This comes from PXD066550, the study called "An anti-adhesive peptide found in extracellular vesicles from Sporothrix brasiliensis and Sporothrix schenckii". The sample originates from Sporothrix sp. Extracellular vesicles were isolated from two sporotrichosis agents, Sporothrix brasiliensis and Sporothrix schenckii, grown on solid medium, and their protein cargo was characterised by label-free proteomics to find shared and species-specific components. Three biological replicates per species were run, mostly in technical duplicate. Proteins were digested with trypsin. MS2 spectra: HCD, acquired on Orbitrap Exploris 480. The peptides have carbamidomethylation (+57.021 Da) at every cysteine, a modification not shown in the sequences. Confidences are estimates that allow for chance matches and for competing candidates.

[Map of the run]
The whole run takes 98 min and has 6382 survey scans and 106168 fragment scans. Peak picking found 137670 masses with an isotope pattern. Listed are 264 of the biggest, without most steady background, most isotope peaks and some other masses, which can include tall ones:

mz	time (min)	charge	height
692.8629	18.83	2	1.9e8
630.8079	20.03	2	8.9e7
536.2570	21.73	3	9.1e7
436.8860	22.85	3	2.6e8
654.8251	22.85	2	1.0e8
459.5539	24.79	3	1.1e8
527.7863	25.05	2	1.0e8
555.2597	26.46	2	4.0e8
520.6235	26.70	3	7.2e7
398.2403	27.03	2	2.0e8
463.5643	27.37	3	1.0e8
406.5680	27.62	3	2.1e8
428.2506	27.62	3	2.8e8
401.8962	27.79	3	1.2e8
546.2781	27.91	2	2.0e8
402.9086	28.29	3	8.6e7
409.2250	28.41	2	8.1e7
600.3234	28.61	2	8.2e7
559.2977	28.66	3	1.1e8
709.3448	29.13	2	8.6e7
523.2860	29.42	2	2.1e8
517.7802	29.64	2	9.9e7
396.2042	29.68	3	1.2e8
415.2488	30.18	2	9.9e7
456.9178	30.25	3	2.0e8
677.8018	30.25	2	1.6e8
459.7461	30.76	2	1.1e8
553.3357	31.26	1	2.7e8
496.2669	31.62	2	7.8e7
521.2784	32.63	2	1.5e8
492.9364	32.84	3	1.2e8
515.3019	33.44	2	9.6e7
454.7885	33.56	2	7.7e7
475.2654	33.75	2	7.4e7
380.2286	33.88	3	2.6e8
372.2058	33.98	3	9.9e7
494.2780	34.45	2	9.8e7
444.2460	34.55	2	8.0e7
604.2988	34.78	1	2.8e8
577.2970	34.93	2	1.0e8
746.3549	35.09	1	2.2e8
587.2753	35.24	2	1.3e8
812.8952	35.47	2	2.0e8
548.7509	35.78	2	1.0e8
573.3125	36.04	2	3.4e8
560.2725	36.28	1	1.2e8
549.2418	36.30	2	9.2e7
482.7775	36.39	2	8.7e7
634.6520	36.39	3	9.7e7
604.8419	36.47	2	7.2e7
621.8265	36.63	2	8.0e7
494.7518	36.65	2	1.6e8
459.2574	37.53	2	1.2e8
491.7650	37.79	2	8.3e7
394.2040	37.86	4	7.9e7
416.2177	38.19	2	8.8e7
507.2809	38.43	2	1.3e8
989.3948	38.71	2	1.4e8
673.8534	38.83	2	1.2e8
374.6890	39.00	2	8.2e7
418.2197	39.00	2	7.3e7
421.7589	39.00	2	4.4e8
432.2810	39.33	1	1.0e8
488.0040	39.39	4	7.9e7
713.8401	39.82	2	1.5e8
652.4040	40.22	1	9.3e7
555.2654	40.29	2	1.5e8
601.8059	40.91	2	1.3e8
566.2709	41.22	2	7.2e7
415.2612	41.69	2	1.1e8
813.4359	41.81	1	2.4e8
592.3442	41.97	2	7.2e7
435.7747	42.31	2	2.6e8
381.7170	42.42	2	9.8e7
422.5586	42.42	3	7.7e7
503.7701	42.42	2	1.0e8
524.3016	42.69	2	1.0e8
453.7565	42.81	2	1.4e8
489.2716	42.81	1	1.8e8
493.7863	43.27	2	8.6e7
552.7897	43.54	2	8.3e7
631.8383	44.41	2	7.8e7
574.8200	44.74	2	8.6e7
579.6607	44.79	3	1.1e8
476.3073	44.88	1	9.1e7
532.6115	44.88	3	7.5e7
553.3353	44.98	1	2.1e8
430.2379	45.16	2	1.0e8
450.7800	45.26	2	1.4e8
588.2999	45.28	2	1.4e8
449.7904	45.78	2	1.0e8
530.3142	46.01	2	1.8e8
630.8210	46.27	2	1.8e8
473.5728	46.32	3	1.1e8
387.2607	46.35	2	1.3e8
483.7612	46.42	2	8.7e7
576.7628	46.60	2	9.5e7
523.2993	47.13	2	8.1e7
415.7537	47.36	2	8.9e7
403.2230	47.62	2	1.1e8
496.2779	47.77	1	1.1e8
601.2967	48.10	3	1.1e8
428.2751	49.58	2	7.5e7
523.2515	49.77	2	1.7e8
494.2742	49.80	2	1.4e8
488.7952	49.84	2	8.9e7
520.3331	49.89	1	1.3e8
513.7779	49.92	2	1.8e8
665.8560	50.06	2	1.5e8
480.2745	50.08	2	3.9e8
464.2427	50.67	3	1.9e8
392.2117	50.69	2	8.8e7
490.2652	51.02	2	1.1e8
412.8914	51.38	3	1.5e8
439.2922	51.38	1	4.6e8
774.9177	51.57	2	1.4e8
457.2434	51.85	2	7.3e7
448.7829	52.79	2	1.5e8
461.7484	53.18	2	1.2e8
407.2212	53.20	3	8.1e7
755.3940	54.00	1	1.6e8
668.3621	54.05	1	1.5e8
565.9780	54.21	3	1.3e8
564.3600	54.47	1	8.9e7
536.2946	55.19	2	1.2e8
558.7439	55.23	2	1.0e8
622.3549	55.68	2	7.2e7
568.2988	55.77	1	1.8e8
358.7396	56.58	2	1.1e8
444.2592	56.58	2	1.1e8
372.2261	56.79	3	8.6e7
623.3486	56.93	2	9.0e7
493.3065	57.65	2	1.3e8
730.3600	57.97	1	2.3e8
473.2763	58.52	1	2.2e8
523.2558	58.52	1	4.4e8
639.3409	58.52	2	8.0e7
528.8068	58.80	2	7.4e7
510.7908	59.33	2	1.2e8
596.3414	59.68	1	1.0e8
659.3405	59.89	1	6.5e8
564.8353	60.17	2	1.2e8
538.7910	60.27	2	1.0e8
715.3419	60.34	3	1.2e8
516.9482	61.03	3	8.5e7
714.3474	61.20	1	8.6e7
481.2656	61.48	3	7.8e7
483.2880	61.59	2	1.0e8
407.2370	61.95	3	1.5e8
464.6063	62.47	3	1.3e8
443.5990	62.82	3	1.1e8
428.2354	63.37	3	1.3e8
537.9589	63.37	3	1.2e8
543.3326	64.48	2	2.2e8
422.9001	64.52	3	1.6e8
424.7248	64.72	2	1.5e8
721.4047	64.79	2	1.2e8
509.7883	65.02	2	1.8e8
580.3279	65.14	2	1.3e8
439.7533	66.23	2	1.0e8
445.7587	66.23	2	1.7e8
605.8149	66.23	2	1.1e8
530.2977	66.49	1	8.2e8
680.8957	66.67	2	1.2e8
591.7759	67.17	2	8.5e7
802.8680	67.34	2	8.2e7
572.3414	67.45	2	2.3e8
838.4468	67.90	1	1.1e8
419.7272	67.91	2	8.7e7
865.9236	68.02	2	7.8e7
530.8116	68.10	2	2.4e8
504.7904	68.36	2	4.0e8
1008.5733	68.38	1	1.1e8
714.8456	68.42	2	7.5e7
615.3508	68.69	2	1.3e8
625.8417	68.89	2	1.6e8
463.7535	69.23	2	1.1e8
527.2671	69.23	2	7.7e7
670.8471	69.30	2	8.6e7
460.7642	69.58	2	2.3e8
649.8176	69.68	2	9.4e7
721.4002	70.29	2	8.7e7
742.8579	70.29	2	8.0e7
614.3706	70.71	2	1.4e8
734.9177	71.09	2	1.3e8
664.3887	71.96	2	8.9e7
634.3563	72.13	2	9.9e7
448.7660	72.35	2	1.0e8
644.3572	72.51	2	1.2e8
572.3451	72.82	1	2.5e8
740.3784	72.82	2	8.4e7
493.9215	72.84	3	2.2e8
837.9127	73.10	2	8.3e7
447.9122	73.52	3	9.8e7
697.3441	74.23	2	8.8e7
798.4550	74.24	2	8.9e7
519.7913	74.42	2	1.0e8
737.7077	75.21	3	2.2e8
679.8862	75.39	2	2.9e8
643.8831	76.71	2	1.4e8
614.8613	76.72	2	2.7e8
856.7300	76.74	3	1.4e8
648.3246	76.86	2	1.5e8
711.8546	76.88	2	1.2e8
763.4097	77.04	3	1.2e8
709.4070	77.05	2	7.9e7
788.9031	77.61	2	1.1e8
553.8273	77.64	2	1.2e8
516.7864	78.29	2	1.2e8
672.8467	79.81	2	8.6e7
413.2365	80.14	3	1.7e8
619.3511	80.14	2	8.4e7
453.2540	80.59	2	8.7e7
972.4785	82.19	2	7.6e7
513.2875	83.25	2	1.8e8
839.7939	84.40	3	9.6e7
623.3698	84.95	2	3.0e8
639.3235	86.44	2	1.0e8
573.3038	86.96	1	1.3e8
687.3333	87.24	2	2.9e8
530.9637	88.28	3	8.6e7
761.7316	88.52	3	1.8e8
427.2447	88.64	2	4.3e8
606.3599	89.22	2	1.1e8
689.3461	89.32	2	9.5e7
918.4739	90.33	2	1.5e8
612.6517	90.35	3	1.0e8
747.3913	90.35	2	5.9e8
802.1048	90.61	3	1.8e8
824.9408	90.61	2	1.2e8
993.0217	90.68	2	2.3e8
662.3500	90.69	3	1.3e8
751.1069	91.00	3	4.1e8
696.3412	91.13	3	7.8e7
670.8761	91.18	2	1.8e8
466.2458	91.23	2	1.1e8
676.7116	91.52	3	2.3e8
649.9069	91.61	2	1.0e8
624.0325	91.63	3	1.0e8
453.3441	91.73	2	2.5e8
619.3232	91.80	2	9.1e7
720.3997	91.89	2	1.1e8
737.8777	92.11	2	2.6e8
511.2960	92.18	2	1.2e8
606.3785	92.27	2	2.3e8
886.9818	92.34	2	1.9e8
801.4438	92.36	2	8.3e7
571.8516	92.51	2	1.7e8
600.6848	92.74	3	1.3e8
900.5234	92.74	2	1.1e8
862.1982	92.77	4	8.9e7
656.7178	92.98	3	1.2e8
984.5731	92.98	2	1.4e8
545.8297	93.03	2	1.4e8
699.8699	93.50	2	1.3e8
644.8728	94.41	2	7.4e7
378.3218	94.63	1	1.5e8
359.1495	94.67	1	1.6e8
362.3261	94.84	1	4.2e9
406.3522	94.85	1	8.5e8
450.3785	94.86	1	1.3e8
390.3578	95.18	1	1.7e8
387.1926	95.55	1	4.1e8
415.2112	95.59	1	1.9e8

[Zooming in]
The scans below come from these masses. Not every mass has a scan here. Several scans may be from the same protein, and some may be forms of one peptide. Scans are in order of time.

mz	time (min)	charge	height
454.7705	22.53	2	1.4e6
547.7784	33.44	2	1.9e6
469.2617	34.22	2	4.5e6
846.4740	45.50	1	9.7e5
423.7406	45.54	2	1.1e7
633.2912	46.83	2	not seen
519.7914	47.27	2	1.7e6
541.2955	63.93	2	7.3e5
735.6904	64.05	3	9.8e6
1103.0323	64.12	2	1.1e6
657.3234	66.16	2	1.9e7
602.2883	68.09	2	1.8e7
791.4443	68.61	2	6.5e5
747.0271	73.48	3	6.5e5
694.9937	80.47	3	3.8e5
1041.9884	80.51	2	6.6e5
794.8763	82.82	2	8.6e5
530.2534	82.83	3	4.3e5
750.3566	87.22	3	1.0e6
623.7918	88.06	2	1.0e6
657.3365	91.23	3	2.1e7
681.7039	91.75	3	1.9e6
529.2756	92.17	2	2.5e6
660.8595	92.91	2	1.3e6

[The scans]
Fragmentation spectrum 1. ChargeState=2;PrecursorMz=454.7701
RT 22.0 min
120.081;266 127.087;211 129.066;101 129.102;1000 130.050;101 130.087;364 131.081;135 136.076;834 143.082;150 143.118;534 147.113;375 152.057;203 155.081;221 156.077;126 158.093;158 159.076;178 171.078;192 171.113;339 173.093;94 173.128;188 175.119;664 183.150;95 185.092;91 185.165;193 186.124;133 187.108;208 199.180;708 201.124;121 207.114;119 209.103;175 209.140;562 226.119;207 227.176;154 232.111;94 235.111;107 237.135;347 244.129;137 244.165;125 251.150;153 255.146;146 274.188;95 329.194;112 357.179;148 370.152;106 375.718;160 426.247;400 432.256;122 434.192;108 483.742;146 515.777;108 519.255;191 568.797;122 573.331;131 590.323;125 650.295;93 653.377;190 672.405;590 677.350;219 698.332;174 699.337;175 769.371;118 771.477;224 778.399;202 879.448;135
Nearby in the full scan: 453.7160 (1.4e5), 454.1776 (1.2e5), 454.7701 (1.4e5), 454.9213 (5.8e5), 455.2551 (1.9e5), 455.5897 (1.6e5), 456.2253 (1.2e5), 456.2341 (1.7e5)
Call: HVVLSTPR
Confidence in the match: probable, 95%
Annotated peaks: {"y(1)": 175.119, "y(6)": 672.405, "a(2)": 209.140, "b(2)": 237.135, "y(7)": 771.477, "y(1)-NH3": 158.093, "y(2)-NH3": 255.146, "y(5)": 573.331}

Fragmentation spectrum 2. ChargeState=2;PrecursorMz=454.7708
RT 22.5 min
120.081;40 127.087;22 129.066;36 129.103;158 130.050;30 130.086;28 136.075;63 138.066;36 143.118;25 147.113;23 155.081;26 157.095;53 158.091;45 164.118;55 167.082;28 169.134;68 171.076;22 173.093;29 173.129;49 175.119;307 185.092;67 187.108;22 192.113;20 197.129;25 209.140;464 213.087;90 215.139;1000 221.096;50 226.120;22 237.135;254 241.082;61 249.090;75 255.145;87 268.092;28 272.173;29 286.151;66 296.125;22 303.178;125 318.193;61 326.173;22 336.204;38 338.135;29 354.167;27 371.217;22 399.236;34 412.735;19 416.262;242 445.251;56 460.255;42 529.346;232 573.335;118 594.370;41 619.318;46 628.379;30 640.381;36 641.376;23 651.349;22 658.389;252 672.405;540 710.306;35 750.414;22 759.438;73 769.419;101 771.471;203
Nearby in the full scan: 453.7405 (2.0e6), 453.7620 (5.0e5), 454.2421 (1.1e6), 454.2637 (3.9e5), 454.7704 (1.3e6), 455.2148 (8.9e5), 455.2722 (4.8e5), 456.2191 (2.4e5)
The same precursor as scan 1. Shared peaks include scan 1's b(2), y(1), y(5), y(6) and y(7).
Call: HVVLSTPR
Confidence in the match: confident, 99%
Annotated peaks: {"y(6)": 672.405, "a(2)": 209.140, "y(1)": 175.119, "b(2)": 237.135, "y(7)": 771.471, "y(5)": 573.335, "y(2)-NH3": 255.145, "b(3)-H2O": 318.193, "y(1)-NH3": 158.091, "y(4)": 460.255, "b(3)": 336.204, "y(2)": 272.173}
Further peaks fit a co-eluting peptide: M[Oxidation]TEIIQR (2+, m/z 453.74): b(2) 249.090, y(2) 303.178, y(3) 416.262, y(4) 529.346, y(5) 658.389, y(6) 759.438

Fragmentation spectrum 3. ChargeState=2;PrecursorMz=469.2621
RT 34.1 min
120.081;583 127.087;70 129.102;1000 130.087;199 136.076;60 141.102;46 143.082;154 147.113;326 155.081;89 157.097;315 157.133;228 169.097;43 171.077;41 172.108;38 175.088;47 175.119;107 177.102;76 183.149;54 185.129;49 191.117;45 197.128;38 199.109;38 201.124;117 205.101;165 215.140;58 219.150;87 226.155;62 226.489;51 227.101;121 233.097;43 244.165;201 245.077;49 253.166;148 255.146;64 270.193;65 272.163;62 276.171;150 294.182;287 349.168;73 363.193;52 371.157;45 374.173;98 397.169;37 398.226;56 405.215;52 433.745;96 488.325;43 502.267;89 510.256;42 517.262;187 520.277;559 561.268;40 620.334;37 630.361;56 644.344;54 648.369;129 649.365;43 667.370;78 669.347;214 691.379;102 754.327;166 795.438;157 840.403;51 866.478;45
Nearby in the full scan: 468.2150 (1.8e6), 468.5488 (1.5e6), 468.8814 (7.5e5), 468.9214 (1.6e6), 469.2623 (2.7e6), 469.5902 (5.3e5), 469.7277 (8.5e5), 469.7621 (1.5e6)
Call: [Carbamyl]-VFKPEFK
Confidence in the match: probable, 90%
Annotated peaks: {"y(1)-H2O": 129.102, "immonium F": 120.081, "y(4)": 520.277, "y(1)": 147.113, "y(2)": 294.182, "y(1)-NH3": 130.087, "y(6)": 795.438, "b(1)": 143.082, "y(2)-H2O": 276.171, "y(5)": 648.369, "int(PEF)": 374.173, "y(4)-H2O": 502.267, "y(5)-H2O": 630.361, "y(6)^2": 398.226, "b(5)": 644.344, "y(3)-H2O": 405.215}

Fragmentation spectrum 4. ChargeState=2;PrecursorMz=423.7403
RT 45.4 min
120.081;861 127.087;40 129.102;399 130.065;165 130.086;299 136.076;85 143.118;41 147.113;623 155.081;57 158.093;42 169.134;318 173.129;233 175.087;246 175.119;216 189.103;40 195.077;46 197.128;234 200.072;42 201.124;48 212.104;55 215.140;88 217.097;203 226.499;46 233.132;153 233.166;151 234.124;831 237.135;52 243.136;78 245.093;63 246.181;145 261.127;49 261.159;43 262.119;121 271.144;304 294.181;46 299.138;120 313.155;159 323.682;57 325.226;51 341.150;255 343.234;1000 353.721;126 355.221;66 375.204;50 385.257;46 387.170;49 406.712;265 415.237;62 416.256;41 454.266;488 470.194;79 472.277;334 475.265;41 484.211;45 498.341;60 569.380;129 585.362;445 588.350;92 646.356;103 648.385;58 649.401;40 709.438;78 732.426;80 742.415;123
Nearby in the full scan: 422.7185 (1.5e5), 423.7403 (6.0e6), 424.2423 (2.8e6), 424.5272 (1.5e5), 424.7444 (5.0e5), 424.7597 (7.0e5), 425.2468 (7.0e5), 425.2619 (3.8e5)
Call: NFLEPVK
Confidence in the match: confident, 99%
Annotated peaks: {"y(3)": 343.234, "immonium F": 120.081, "a(2)": 234.124, "y(1)": 147.113, "y(4)-H2O": 454.266, "y(5)": 585.362, "y(1)-H2O": 129.102, "y(4)": 472.277, "int(PV-CO)": 169.134, "y(1)-NH3": 130.086, "int(PV)": 197.128, "int(FL-CO)": 233.166, "y(2)": 246.181, "b(2)": 262.119, "int(LE-CO)": 215.140, "y(6)": 732.426, "int(LE)": 243.136, "b(2)-NH3": 245.093, "y(3)-H2O": 325.226, "b(3)": 375.204, "int(FL)": 261.159}

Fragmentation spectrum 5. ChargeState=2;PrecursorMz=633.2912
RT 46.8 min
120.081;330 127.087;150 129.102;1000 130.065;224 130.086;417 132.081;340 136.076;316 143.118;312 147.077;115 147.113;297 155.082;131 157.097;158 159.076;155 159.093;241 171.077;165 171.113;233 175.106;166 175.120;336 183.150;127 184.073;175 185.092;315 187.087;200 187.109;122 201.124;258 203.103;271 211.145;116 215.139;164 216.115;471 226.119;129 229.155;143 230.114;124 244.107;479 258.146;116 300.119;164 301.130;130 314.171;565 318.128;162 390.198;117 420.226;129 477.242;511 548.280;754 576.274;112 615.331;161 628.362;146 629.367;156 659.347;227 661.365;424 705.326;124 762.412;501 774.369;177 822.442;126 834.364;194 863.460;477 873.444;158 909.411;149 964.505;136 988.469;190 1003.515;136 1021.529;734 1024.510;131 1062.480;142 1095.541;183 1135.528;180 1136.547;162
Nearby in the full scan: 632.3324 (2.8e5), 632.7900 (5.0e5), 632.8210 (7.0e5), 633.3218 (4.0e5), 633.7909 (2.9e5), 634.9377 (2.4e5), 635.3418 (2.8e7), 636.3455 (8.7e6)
Call: TTDIEEWDQK selected as M+1
Confidence in the match: confident, 99%
Annotated peaks: {"y(1)-H2O": 129.102, "y(1)-NH3": 130.086, "b(2)-H2O": 185.092, "y(1)": 147.113, "b(2)": 203.103, "immonium W": 159.093, "y(6)": 834.364, "a(2)": 175.106, "b(3)-H2O": 300.119, "b(3)": 318.128, "y(8)": 1062.480, "y(5)": 705.326, "y(3)": 390.198, "y(2)-NH3": 258.146, "y(4)": 576.274}

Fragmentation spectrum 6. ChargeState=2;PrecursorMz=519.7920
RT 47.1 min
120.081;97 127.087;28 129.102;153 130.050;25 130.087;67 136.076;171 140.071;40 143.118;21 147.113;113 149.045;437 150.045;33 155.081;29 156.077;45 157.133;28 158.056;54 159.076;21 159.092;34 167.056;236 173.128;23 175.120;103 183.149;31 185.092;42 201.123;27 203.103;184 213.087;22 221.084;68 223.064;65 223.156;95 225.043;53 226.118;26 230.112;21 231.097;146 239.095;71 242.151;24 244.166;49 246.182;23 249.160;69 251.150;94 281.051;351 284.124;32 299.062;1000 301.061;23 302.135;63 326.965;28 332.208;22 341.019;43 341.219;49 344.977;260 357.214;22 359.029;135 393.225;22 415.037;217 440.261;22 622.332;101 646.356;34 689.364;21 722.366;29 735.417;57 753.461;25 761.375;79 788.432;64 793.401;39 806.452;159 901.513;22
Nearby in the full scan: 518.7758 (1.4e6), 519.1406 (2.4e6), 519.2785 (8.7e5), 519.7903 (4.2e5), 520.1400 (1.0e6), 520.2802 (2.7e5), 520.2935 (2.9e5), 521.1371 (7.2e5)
Call: HLVWDAAVK
Confidence in the match: probable, 90%
Annotated peaks: {"y(1)-H2O": 129.102, "y(1)": 147.113, "a(2)": 223.156, "b(2)": 251.150, "y(1)-NH3": 130.087, "y(7)": 788.432, "b(7)": 793.401, "immonium W": 159.092, "b(6)": 722.366, "y(2)": 246.182, "b(3)-H2O": 332.208, "y(8)": 901.513, "y(6)": 689.364}

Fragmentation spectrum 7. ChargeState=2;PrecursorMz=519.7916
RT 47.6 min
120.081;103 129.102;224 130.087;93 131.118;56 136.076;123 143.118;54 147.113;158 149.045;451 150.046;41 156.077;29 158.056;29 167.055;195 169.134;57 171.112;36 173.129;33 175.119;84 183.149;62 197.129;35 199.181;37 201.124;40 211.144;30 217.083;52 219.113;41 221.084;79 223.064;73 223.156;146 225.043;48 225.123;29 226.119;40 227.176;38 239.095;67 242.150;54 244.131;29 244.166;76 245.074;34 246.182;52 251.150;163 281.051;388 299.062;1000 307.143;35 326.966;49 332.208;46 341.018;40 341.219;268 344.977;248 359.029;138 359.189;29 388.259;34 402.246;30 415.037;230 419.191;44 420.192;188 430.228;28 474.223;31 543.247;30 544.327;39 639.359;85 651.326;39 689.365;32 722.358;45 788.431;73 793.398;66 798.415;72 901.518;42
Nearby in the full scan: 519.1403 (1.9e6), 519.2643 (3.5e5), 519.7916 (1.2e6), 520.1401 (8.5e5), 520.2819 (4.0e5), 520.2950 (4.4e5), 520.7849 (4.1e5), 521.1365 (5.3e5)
Same precursor as scan 6. The peaks in common include that scan's b(2), b(6), b(7), y(1), y(2), y(6), y(7) and y(8).
Call: HLVWDAAVK
Confidence in the match: confident, 99%
Annotated peaks: {"y(1)-H2O": 129.102, "b(2)": 251.150, "y(1)": 147.113, "a(2)": 223.156, "y(1)-NH3": 130.087, "y(7)": 788.431, "b(7)": 793.398, "y(2)": 246.182, "b(3)-H2O": 332.208, "b(6)": 722.358, "y(8)": 901.518, "b(5)": 651.326, "y(4)": 388.259, "y(6)": 689.365}

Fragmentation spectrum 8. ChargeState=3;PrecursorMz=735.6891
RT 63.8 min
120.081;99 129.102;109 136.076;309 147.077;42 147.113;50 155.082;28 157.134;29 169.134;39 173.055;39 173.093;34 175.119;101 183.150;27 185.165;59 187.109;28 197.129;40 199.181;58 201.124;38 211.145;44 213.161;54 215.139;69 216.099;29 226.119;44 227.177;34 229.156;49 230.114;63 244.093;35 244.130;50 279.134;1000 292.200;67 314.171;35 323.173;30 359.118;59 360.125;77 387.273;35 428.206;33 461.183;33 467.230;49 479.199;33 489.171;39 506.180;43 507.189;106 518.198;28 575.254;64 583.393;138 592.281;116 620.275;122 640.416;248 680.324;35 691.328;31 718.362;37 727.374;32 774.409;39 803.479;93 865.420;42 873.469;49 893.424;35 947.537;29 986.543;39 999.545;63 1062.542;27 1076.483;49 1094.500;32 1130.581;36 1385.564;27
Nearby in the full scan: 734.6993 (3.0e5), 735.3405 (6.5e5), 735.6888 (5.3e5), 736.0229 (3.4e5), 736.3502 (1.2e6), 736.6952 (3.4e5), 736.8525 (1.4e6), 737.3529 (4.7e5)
Call: LLQEHDEYDDGSYGPVLVR
Confidence in the match: confident, 99%
Annotated peaks: {"immonium Y": 136.076, "y(6)": 640.416, "y(5)": 583.393, "y(1)": 175.119, "y(7)": 803.479, "y(5)^2": 292.200, "a(2)": 199.181, "b(6)-H2O": 718.362, "y(3)": 387.273, "b(2)": 227.177, "y(9)": 947.537, "b(12)-NH3": 1385.564}

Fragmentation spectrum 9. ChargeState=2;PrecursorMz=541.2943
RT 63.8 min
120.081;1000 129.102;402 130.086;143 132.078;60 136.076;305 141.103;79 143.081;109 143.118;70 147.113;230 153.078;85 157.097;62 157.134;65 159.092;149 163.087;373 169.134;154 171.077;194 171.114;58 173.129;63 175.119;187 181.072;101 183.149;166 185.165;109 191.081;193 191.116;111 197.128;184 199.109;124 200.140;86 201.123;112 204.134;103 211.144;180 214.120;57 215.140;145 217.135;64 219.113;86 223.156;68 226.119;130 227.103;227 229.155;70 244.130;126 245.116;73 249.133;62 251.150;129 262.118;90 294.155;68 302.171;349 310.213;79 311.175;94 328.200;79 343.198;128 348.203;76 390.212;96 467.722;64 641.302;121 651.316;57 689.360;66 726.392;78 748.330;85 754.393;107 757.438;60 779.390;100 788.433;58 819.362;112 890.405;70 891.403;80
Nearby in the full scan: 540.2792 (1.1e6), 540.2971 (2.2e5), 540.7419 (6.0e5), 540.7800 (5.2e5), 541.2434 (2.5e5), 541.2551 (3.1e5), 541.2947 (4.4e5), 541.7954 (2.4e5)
Call: [Carbamyl]-HLVWDAAVK
Confidence in the match: possible, 40%
Annotated peaks: {"y(1)-H2O": 129.102, "y(1)": 147.113, "immonium W": 159.092, "y(1)-NH3": 130.086, "b(1)": 181.072, "a(1)": 153.078, "y(2)-NH3": 229.155, "b(2)": 294.155, "y(6)": 689.360, "y(7)": 788.433}

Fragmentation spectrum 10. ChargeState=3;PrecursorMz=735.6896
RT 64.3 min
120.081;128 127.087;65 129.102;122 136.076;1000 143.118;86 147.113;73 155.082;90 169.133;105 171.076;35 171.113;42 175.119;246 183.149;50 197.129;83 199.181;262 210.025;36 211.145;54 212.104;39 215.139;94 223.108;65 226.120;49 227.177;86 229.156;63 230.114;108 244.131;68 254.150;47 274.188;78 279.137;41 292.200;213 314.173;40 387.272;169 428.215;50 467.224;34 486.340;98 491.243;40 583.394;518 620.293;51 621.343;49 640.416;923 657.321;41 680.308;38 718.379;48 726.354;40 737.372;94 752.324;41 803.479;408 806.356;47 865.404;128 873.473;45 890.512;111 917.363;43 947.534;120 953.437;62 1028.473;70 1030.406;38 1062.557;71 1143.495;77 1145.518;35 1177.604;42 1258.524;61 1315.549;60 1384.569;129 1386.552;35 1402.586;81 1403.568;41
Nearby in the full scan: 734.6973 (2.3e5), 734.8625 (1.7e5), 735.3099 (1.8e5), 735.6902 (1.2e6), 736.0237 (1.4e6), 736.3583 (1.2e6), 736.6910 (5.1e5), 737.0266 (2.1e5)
The same precursor as scan 8. Shared peaks include that scan's b(2), y(1), y(3), y(5), y(5)^2, y(6), y(7) and y(9).
Call: LLQEHDEYDDGSYGPVLVR
Confidence in the match: confident, 99%
Annotated peaks: {"immonium Y": 136.076, "y(6)": 640.416, "y(5)": 583.394, "y(7)": 803.479, "a(2)": 199.181, "y(1)": 175.119, "y(5)^2": 292.200, "y(3)": 387.272, "b(12)-H2O": 1384.569, "b(7)": 865.404, "y(9)": 947.534, "y(8)": 890.512, "int(PV-CO)": 169.133, "y(4)": 486.340, "int(GP)": 155.082, "b(2)": 227.177, "int(PV)": 197.129, "b(12)": 1402.586, "y(2)": 274.188, "b(9)": 1143.495, "y(10)": 1062.557, "b(8)": 1028.473, "int(GP-CO)": 127.087, "b(10)": 1258.524, "b(11)": 1315.549, "b(5)": 621.343, "int(GPV)": 254.150}

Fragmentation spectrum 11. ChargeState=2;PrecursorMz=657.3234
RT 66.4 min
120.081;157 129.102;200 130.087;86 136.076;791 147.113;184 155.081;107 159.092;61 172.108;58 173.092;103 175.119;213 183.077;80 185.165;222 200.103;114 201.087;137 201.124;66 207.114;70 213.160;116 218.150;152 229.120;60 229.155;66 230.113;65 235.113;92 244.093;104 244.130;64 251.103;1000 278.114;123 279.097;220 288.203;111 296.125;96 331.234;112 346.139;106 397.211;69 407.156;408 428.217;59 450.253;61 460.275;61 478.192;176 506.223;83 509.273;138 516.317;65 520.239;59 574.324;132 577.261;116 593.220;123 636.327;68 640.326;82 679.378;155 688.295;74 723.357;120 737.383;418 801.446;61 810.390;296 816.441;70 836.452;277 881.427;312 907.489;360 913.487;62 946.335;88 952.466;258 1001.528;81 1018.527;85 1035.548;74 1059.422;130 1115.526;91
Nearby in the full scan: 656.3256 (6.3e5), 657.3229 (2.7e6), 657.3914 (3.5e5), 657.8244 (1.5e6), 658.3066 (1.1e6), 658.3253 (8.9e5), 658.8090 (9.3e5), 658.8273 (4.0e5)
Call: DYQAVYNEIAK
Confidence in the match: confident, 99%
Annotated peaks: {"a(2)": 251.103, "immonium Y": 136.076, "y(6)": 737.383, "b(3)": 407.156, "y(8)": 907.489, "y(7)": 836.452, "b(2)": 279.097, "y(1)-H2O": 129.102, "y(1)": 147.113, "b(4)": 478.192, "y(2)": 218.150, "y(9)-H2O^2": 509.273, "y(5)": 574.324, "int(YN)": 278.114, "b(5)": 577.261, "int(QA)": 200.103, "y(3)": 331.234, "int(NE)": 244.093, "y(1)-NH3": 130.087, "y(9)-NH3": 1018.527, "y(9)": 1035.548, "y(2)-NH3": 201.124, "y(4)": 460.275, "int(NEIA)": 428.217, "int(YNEI)": 520.239, "int(QA-CO)": 172.108}
Further peaks fit a co-eluting peptide: EAYAASSWAFGR (2+, m/z 658.31): y(1) 175.119, b(2) 201.087, b(5) 506.223, y(5) 636.327, y(6) 723.357, y(7) 810.390, y(8) 881.427, y(9) 952.466, y(10) 1115.526

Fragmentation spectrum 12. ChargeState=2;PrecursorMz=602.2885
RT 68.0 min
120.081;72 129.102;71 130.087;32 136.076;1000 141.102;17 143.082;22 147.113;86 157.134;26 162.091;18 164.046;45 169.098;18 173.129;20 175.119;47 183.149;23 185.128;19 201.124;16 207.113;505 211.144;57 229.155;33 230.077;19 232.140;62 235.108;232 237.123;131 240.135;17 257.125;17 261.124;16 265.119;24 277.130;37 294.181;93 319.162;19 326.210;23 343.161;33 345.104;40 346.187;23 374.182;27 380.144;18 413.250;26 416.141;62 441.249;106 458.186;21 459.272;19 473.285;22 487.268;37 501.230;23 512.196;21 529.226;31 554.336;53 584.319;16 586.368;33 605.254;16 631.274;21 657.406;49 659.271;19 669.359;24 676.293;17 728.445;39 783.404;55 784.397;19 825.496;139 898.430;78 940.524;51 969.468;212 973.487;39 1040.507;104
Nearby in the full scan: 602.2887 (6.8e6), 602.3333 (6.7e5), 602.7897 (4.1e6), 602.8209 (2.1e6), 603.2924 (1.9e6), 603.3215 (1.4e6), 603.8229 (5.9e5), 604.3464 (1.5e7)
Call: YAADNDLFFK
Confidence in the match: confident, 99%
Annotated peaks: {"immonium Y": 136.076, "a(2)": 207.113, "b(2)": 235.108, "y(8)": 969.468, "y(3)": 441.249, "y(9)": 1040.507, "y(2)": 294.181, "y(1)": 147.113, "y(7)": 898.430, "immonium F": 120.081, "y(1)-H2O": 129.102, "int(ADND)": 416.141, "y(6)": 783.404, "y(4)": 554.336, "int(DND)": 345.104, "int(NDL)": 343.161, "y(1)-NH3": 130.087, "y(5)": 669.359, "int(AA)": 143.082, "int(DNDL)": 458.186, "int(DN)": 230.077}

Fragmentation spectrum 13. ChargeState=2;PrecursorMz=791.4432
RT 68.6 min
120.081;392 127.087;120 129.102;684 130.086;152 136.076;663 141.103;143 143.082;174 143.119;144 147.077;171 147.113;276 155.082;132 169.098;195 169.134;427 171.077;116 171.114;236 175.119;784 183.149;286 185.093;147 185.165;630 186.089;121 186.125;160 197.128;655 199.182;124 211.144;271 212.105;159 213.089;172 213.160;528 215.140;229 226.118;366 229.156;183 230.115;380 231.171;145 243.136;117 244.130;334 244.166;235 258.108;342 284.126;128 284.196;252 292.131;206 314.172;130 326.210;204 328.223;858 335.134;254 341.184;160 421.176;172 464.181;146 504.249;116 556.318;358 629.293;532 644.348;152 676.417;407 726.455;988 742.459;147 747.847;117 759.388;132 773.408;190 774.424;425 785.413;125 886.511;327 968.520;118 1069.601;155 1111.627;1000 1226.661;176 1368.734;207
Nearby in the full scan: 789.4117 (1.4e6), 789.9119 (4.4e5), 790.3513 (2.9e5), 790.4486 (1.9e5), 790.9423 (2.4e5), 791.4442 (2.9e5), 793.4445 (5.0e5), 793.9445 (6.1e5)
Call: LVAADPQGSGLANLVR selected as M+1
Confidence in the match: possible, 45%
Other contenders: IVAADPQGSGLANLVR selected as M+1 (possible, 45%)
I/L variants: identical fragment masses.
Annotated peaks, taking the likeliest candidate: {"y(11)": 1111.627, "y(1)": 175.119, "a(2)": 185.165, "b(2)": 213.160, "y(11)^2": 556.318, "int(AAD)": 258.108, "y(9)": 886.511, "b(3)": 284.196, "y(14)": 1368.734, "y(12)": 1226.661, "y(7)": 742.459, "int(ADP)": 284.126}

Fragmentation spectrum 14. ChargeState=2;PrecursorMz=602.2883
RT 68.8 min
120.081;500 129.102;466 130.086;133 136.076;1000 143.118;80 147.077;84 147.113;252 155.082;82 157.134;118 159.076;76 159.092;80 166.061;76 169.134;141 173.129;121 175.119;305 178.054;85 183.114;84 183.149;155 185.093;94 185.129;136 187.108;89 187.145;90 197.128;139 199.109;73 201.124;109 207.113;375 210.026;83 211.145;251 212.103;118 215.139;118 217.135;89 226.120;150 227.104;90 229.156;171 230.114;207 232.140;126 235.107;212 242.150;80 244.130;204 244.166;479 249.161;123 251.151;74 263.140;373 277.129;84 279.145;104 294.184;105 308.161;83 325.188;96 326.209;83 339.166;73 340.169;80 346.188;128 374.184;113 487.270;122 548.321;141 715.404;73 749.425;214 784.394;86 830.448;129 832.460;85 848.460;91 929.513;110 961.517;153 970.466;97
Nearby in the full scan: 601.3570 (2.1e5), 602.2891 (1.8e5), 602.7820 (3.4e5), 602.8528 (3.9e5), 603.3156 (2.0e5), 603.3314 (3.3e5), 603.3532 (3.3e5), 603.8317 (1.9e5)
The same precursor as scan 12. Shared peaks include that scan's b(2), y(1) and y(2).
Call: YAADNDLFFK
Confidence in the match: probable, 90%
Annotated peaks: {"immonium Y": 136.076, "immonium F": 120.081, "y(1)-H2O": 129.102, "a(2)": 207.113, "y(1)": 147.113, "b(2)": 235.107, "y(1)-NH3": 130.086, "y(2)": 294.184}

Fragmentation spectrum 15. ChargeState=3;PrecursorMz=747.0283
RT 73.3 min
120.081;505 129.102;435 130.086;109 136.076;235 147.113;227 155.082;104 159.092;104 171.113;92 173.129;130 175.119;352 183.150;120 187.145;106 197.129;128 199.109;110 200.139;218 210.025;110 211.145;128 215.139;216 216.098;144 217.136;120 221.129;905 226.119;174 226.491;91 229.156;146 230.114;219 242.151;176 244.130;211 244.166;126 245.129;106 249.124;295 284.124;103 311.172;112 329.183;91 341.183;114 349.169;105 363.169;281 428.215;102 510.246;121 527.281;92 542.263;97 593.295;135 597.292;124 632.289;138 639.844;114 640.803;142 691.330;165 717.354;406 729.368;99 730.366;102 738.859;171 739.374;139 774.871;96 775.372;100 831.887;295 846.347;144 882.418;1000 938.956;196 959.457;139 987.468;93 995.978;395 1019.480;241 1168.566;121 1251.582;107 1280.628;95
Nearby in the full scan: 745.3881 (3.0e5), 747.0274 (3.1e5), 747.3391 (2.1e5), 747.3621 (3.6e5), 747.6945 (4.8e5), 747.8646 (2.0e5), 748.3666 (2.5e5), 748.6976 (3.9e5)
Call: TFNITNDFTPEEEEQIRR
Confidence in the match: probable, 90%
Annotated peaks: {"y(14)^2": 882.418, "a(2)": 221.129, "immonium F": 120.081, "y(11)^2": 717.354, "y(16)^2": 995.978, "y(1)": 175.119, "y(13)^2": 831.887, "b(2)": 249.124, "b(3)": 363.169, "int(IT)": 215.139, "y(15)^2": 938.956, "int(QI)": 242.151, "b(6)": 691.330, "int(TN)": 216.098, "y(9)^2": 593.295, "int(IT-H2O)": 197.129, "y(9)-NH3": 1168.566, "int(NIT-H2O)": 311.172, "int(TP)": 199.109, "int(IT-CO)": 187.145, "y(12)^2 M+1": 775.372, "y(12)^2": 774.871, "y(16)-NH3^2": 987.468, "int(TP-CO)": 171.113, "int(NIT)": 329.183}

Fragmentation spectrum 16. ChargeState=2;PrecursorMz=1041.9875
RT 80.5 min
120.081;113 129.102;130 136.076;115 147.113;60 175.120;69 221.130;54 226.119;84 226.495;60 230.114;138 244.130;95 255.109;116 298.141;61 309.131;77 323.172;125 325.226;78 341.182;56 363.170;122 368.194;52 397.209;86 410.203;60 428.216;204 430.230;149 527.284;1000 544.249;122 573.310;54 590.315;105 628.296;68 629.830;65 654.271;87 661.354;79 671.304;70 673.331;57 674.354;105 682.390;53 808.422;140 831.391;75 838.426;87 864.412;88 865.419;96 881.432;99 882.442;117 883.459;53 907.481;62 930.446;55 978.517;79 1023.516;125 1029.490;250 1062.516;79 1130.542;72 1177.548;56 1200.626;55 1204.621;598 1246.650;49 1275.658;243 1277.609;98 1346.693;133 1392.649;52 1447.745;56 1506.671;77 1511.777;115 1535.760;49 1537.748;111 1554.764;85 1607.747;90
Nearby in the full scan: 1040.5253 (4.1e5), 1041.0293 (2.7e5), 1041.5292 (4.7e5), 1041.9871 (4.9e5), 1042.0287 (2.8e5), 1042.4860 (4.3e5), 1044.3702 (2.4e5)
Call: TFNITNDFTPEEEEQIR
Confidence in the match: confident, 99%
Annotated peaks: {"y(8)": 1029.490, "b(3)": 363.170, "immonium F": 120.081, "y(5)": 674.354, "y(10)": 1277.609, "y(13)": 1607.747, "y(12)": 1506.671, "y(9)": 1130.542, "y(1)": 175.120, "b(6)-H2O": 673.331, "a(2)": 221.130, "y(11)": 1392.649}

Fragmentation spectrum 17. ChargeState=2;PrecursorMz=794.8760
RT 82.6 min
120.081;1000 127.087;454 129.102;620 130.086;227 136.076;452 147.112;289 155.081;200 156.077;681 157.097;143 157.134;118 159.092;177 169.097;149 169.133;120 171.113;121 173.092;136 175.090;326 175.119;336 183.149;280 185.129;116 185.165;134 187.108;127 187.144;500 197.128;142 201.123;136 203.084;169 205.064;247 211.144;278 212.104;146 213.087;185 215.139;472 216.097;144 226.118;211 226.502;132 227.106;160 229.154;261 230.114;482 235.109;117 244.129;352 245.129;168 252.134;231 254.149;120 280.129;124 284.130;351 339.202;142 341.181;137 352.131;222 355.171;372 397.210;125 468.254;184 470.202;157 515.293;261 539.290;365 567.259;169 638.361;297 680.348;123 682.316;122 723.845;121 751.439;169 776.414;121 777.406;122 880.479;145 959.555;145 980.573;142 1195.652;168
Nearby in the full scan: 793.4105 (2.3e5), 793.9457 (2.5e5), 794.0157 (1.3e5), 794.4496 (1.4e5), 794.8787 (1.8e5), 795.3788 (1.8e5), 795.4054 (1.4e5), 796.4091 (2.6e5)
Call: M[Oxidation]GFNDQEIVALAGAH
Confidence in the match: confident, 99%
Annotated peaks: {"immonium F": 120.081, "y(1)": 156.077, "y(4)": 355.171, "y(6)": 539.290, "y(3)": 284.130, "y(7)": 638.361, "b(2)": 205.064, "b(3)": 352.131, "y(5)": 468.254, "y(8)": 751.439, "y(9)": 880.479}

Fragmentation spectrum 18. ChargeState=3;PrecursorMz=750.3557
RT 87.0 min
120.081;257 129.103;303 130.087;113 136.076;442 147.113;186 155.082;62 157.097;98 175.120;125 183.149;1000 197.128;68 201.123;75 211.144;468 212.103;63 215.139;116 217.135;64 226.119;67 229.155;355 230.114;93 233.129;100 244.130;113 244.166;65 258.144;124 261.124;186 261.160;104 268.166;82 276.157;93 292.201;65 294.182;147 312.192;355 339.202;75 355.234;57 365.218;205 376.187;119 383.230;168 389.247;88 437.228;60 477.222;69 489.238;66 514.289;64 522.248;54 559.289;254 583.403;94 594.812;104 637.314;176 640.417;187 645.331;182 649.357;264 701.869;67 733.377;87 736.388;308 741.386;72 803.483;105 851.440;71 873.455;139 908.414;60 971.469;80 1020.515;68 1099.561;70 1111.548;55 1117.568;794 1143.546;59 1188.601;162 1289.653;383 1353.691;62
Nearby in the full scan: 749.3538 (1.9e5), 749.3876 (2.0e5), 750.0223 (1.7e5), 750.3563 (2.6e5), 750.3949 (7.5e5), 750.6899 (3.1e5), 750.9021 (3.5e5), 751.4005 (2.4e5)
Call: RLQ[Deamidated]EHDEYDDGSYGPVLVR
Confidence in the match: unlikely, 35%
Other contenders: RLQEHDEYDDGSYGPVLVR selected as M+1 (unlikely, 20%)
The 1 Da shift has two readings: isotope or deamidation.
Annotated peaks, taking the likeliest candidate: {"immonium Y": 136.076, "y(6)": 640.417, "y(1)": 175.120, "y(7)": 803.483, "y(5)^2": 292.201}

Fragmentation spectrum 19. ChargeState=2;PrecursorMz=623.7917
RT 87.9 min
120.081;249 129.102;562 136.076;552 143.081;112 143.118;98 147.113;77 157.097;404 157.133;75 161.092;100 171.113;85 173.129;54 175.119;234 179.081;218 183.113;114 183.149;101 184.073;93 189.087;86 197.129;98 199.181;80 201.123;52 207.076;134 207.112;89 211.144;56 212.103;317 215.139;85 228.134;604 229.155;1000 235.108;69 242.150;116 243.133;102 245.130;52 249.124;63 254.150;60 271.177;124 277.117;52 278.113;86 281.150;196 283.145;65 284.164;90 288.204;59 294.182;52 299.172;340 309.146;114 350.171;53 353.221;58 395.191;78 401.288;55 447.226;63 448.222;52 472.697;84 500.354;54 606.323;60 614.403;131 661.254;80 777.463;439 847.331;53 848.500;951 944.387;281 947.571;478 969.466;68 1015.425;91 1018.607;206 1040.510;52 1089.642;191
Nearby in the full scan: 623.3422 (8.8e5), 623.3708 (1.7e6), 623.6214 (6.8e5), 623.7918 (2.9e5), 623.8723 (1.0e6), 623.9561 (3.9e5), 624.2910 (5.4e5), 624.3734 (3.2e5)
Call: [Carbamyl]-YAADNDLFFK
Confidence in the match: possible, 40%
Annotated peaks: {"y(1)-H2O": 129.102, "immonium Y": 136.076, "immonium F": 120.081, "a(1)": 179.081, "b(1)": 207.076, "b(2)": 278.113, "y(1)": 147.113, "y(8)": 969.466, "y(9)": 1040.510, "y(2)": 294.182}

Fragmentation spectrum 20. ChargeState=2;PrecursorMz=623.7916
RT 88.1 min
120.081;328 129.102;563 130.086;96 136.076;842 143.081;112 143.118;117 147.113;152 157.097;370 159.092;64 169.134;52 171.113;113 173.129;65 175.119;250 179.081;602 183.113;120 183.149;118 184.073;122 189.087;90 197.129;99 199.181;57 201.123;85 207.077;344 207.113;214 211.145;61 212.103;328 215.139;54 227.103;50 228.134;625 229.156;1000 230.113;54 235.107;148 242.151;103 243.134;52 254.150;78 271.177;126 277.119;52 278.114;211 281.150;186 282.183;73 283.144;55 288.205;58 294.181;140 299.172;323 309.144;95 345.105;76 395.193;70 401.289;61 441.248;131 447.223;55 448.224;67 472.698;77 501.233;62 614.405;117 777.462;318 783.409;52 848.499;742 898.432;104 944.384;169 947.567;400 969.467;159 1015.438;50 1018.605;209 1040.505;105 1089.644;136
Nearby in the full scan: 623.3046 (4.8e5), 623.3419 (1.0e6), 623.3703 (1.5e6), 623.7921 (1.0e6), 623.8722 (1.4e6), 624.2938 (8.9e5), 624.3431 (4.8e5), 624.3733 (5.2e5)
Against scan 12, the neutral mass is about 43.01 Da heavier. The peaks in common include that scan's y(1), y(2), y(3), y(6), y(7), y(8) and y(9). Shifted by that mass: scan 12's b(2) to 278.114.
Call: [Carbamyl]-YAADNDLFFK
Confidence in the match: probable, 90%
Annotated peaks: {"immonium Y": 136.076, "a(1)": 179.081, "y(1)-H2O": 129.102, "b(1)": 207.077, "immonium F": 120.081, "b(2)": 278.114, "y(8)": 969.467, "y(1)": 147.113, "y(2)": 294.181, "y(3)": 441.248, "y(9)": 1040.505, "y(7)": 898.432, "y(1)-NH3": 130.086, "int(DND)": 345.105, "y(6)": 783.409}

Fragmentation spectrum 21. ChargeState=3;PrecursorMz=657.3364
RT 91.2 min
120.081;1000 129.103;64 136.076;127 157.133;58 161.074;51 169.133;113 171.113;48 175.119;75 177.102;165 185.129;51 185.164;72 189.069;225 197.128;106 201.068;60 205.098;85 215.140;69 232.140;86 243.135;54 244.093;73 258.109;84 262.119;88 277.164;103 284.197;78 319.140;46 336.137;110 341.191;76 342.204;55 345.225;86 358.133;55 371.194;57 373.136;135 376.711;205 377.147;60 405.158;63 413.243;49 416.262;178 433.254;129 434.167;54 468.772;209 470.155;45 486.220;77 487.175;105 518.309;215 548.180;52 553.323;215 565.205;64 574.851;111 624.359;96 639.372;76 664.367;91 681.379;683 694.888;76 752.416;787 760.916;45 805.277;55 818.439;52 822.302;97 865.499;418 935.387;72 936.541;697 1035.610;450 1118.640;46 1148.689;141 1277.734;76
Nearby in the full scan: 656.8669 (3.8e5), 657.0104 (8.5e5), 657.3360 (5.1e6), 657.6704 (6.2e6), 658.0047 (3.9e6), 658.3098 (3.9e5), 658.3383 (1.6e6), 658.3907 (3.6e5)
Call: MGFNDQEIVALAGAHALGR
Confidence in the match: confident, 99%
Annotated peaks: {"immonium F": 120.081, "y(8)": 752.416, "y(10)": 936.541, "y(7)": 681.379, "y(11)": 1035.610, "y(9)": 865.499, "b(2)": 189.069, "y(5)": 553.323, "y(11)^2": 518.309, "y(10)^2": 468.772, "y(8)^2": 376.711, "y(4)": 416.262, "int(GF-CO)": 177.102, "y(12)": 1148.689, "int(DQE)": 373.136, "y(9)^2": 433.254, "y(12)^2": 574.851, "b(3)": 336.137, "y(5)^2": 277.164, "b(7)": 822.302, "y(6)": 624.359, "int(FN)": 262.119, "y(2)": 232.140, "y(3)": 345.225, "int(GF)": 205.098, "int(QE)": 258.109, "int(IVA)": 284.197, "int(DQEI)": 486.220, "y(14)-NH3^2": 694.888, "y(13)^2": 639.372, "y(13)": 1277.734, "y(7)^2": 341.191, "y(1)": 175.119, "int(DQ)": 244.093, "b(8)": 935.387, "int(EI-CO)": 215.140, "b(5)": 565.205, "int(FND)": 377.147, "int(AL-CO)": 157.133, "int(QEI)": 371.194, "int(NDQ)": 358.133, "int(EIV)": 342.204, "b(7)-NH3": 805.277, "int(GFND)": 434.167, "int(EI)": 243.135, "b(5)-NH3": 548.180, "a(2)": 161.074, "int(AL)": 185.129, "int(EIVA)": 413.243, "int(VA)": 171.113, "int(GFN)": 319.140, "y(15)^2": 760.916}

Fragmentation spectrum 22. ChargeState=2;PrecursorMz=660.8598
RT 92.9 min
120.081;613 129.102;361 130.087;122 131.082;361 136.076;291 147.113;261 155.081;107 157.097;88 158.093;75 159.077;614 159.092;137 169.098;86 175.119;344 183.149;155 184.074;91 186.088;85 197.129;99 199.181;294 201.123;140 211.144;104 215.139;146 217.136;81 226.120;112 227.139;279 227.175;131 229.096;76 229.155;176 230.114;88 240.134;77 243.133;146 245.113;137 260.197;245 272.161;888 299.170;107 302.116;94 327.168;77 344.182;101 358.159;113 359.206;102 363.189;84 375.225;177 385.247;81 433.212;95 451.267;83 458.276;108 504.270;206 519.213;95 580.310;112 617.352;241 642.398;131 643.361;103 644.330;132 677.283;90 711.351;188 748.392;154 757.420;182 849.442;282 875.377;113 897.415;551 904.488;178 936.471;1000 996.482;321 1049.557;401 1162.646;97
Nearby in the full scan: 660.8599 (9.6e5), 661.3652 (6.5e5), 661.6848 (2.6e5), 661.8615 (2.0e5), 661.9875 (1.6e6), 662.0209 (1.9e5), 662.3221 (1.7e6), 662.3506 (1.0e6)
Call: SALLSTMLEDLK
Confidence in the match: confident, 99%
Annotated peaks: {"y(8)": 936.471, "b(3)": 272.161, "b(2)": 159.077, "y(9)": 1049.557, "a(2)": 131.082, "y(1)-H2O": 129.102, "int(LL-CO)": 199.181, "y(7)": 849.442, "y(1)": 147.113, "y(2)": 260.197, "y(5)": 617.352, "y(4)": 504.270, "y(3)": 375.225, "y(6)": 748.392, "int(LE-CO)": 215.139, "int(LE)": 243.133, "int(LS)": 201.123, "int(LL)": 227.175, "y(1)-NH3": 130.087, "int(LED)": 358.159, "y(10)": 1162.646, "int(LSTM)": 433.212, "b(4)": 385.247}

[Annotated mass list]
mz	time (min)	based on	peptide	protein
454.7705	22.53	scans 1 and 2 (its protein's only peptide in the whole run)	HVVLSTPR	SYM1 (rests on one peptide)
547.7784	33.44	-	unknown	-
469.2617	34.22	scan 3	[Carbamyl]-VFKPEFK	a variant or close relative of CCP1
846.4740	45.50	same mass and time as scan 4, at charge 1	NFLEPVK	CCP1
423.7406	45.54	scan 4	NFLEPVK	CCP1
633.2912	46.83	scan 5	TTDIEEWDQK selected as M+1	SCON3
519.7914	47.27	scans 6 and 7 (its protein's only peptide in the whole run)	HLVWDAAVK	SDH3 (rests on one peptide)
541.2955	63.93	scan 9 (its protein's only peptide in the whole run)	[Carbamyl]-HLVWDAAVK (only a guess)	SDH3, if the peptide is right (rests on one peptide)
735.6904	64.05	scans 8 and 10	LLQEHDEYDDGSYGPVLVR	a variant or close relative of CCP1
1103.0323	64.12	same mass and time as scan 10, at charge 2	LLQEHDEYDDGSYGPVLVR	a variant or close relative of CCP1
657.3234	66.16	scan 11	DYQAVYNEIAK	CCP1
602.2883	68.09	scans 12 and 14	YAADNDLFFK	CCP1
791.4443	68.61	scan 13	LVAADPQGSGLANLVR selected as M+1 (I or L uncertain)	cys12
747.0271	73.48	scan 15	TFNITNDFTPEEEEQIRR	SCON3
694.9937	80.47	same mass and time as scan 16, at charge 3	TFNITNDFTPEEEEQIR	SCON3
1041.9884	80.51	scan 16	TFNITNDFTPEEEEQIR	SCON3
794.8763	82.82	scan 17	M[Oxidation]GFNDQEIVALAGAH	CCP1
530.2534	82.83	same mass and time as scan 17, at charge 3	M[Oxidation]GFNDQEIVALAGAH	CCP1
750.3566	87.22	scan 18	RLQ[Deamidated]EHDEYDDGSYGPVLVR (only a guess)	CCP1, if the peptide is right
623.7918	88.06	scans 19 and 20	[Carbamyl]-YAADNDLFFK	CCP1
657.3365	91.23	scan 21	MGFNDQEIVALAGAHALGR	CCP1
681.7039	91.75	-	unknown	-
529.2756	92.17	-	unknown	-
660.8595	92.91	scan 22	SALLSTMLEDLK	SCON3

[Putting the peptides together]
- Scans 3, 4, 8, 10, 11, 12, 14, 17, 20 and 21: 7 peptides of Peroxidase (CCP1, A0ABP0AP01, Sporothrix eucalyptigena) or of its close relatives. Scans 18 and 19 may belong here too.
- Scans 5, 15, 16 and 22: 4 peptides of E3 ubiquitin ligase complex SCF subunit (SCON3, A0ABP0BKJ5, Sporothrix eucalyptigena). These scans cover residues 30-41, 89-98 and 145-162 of its 170 residues.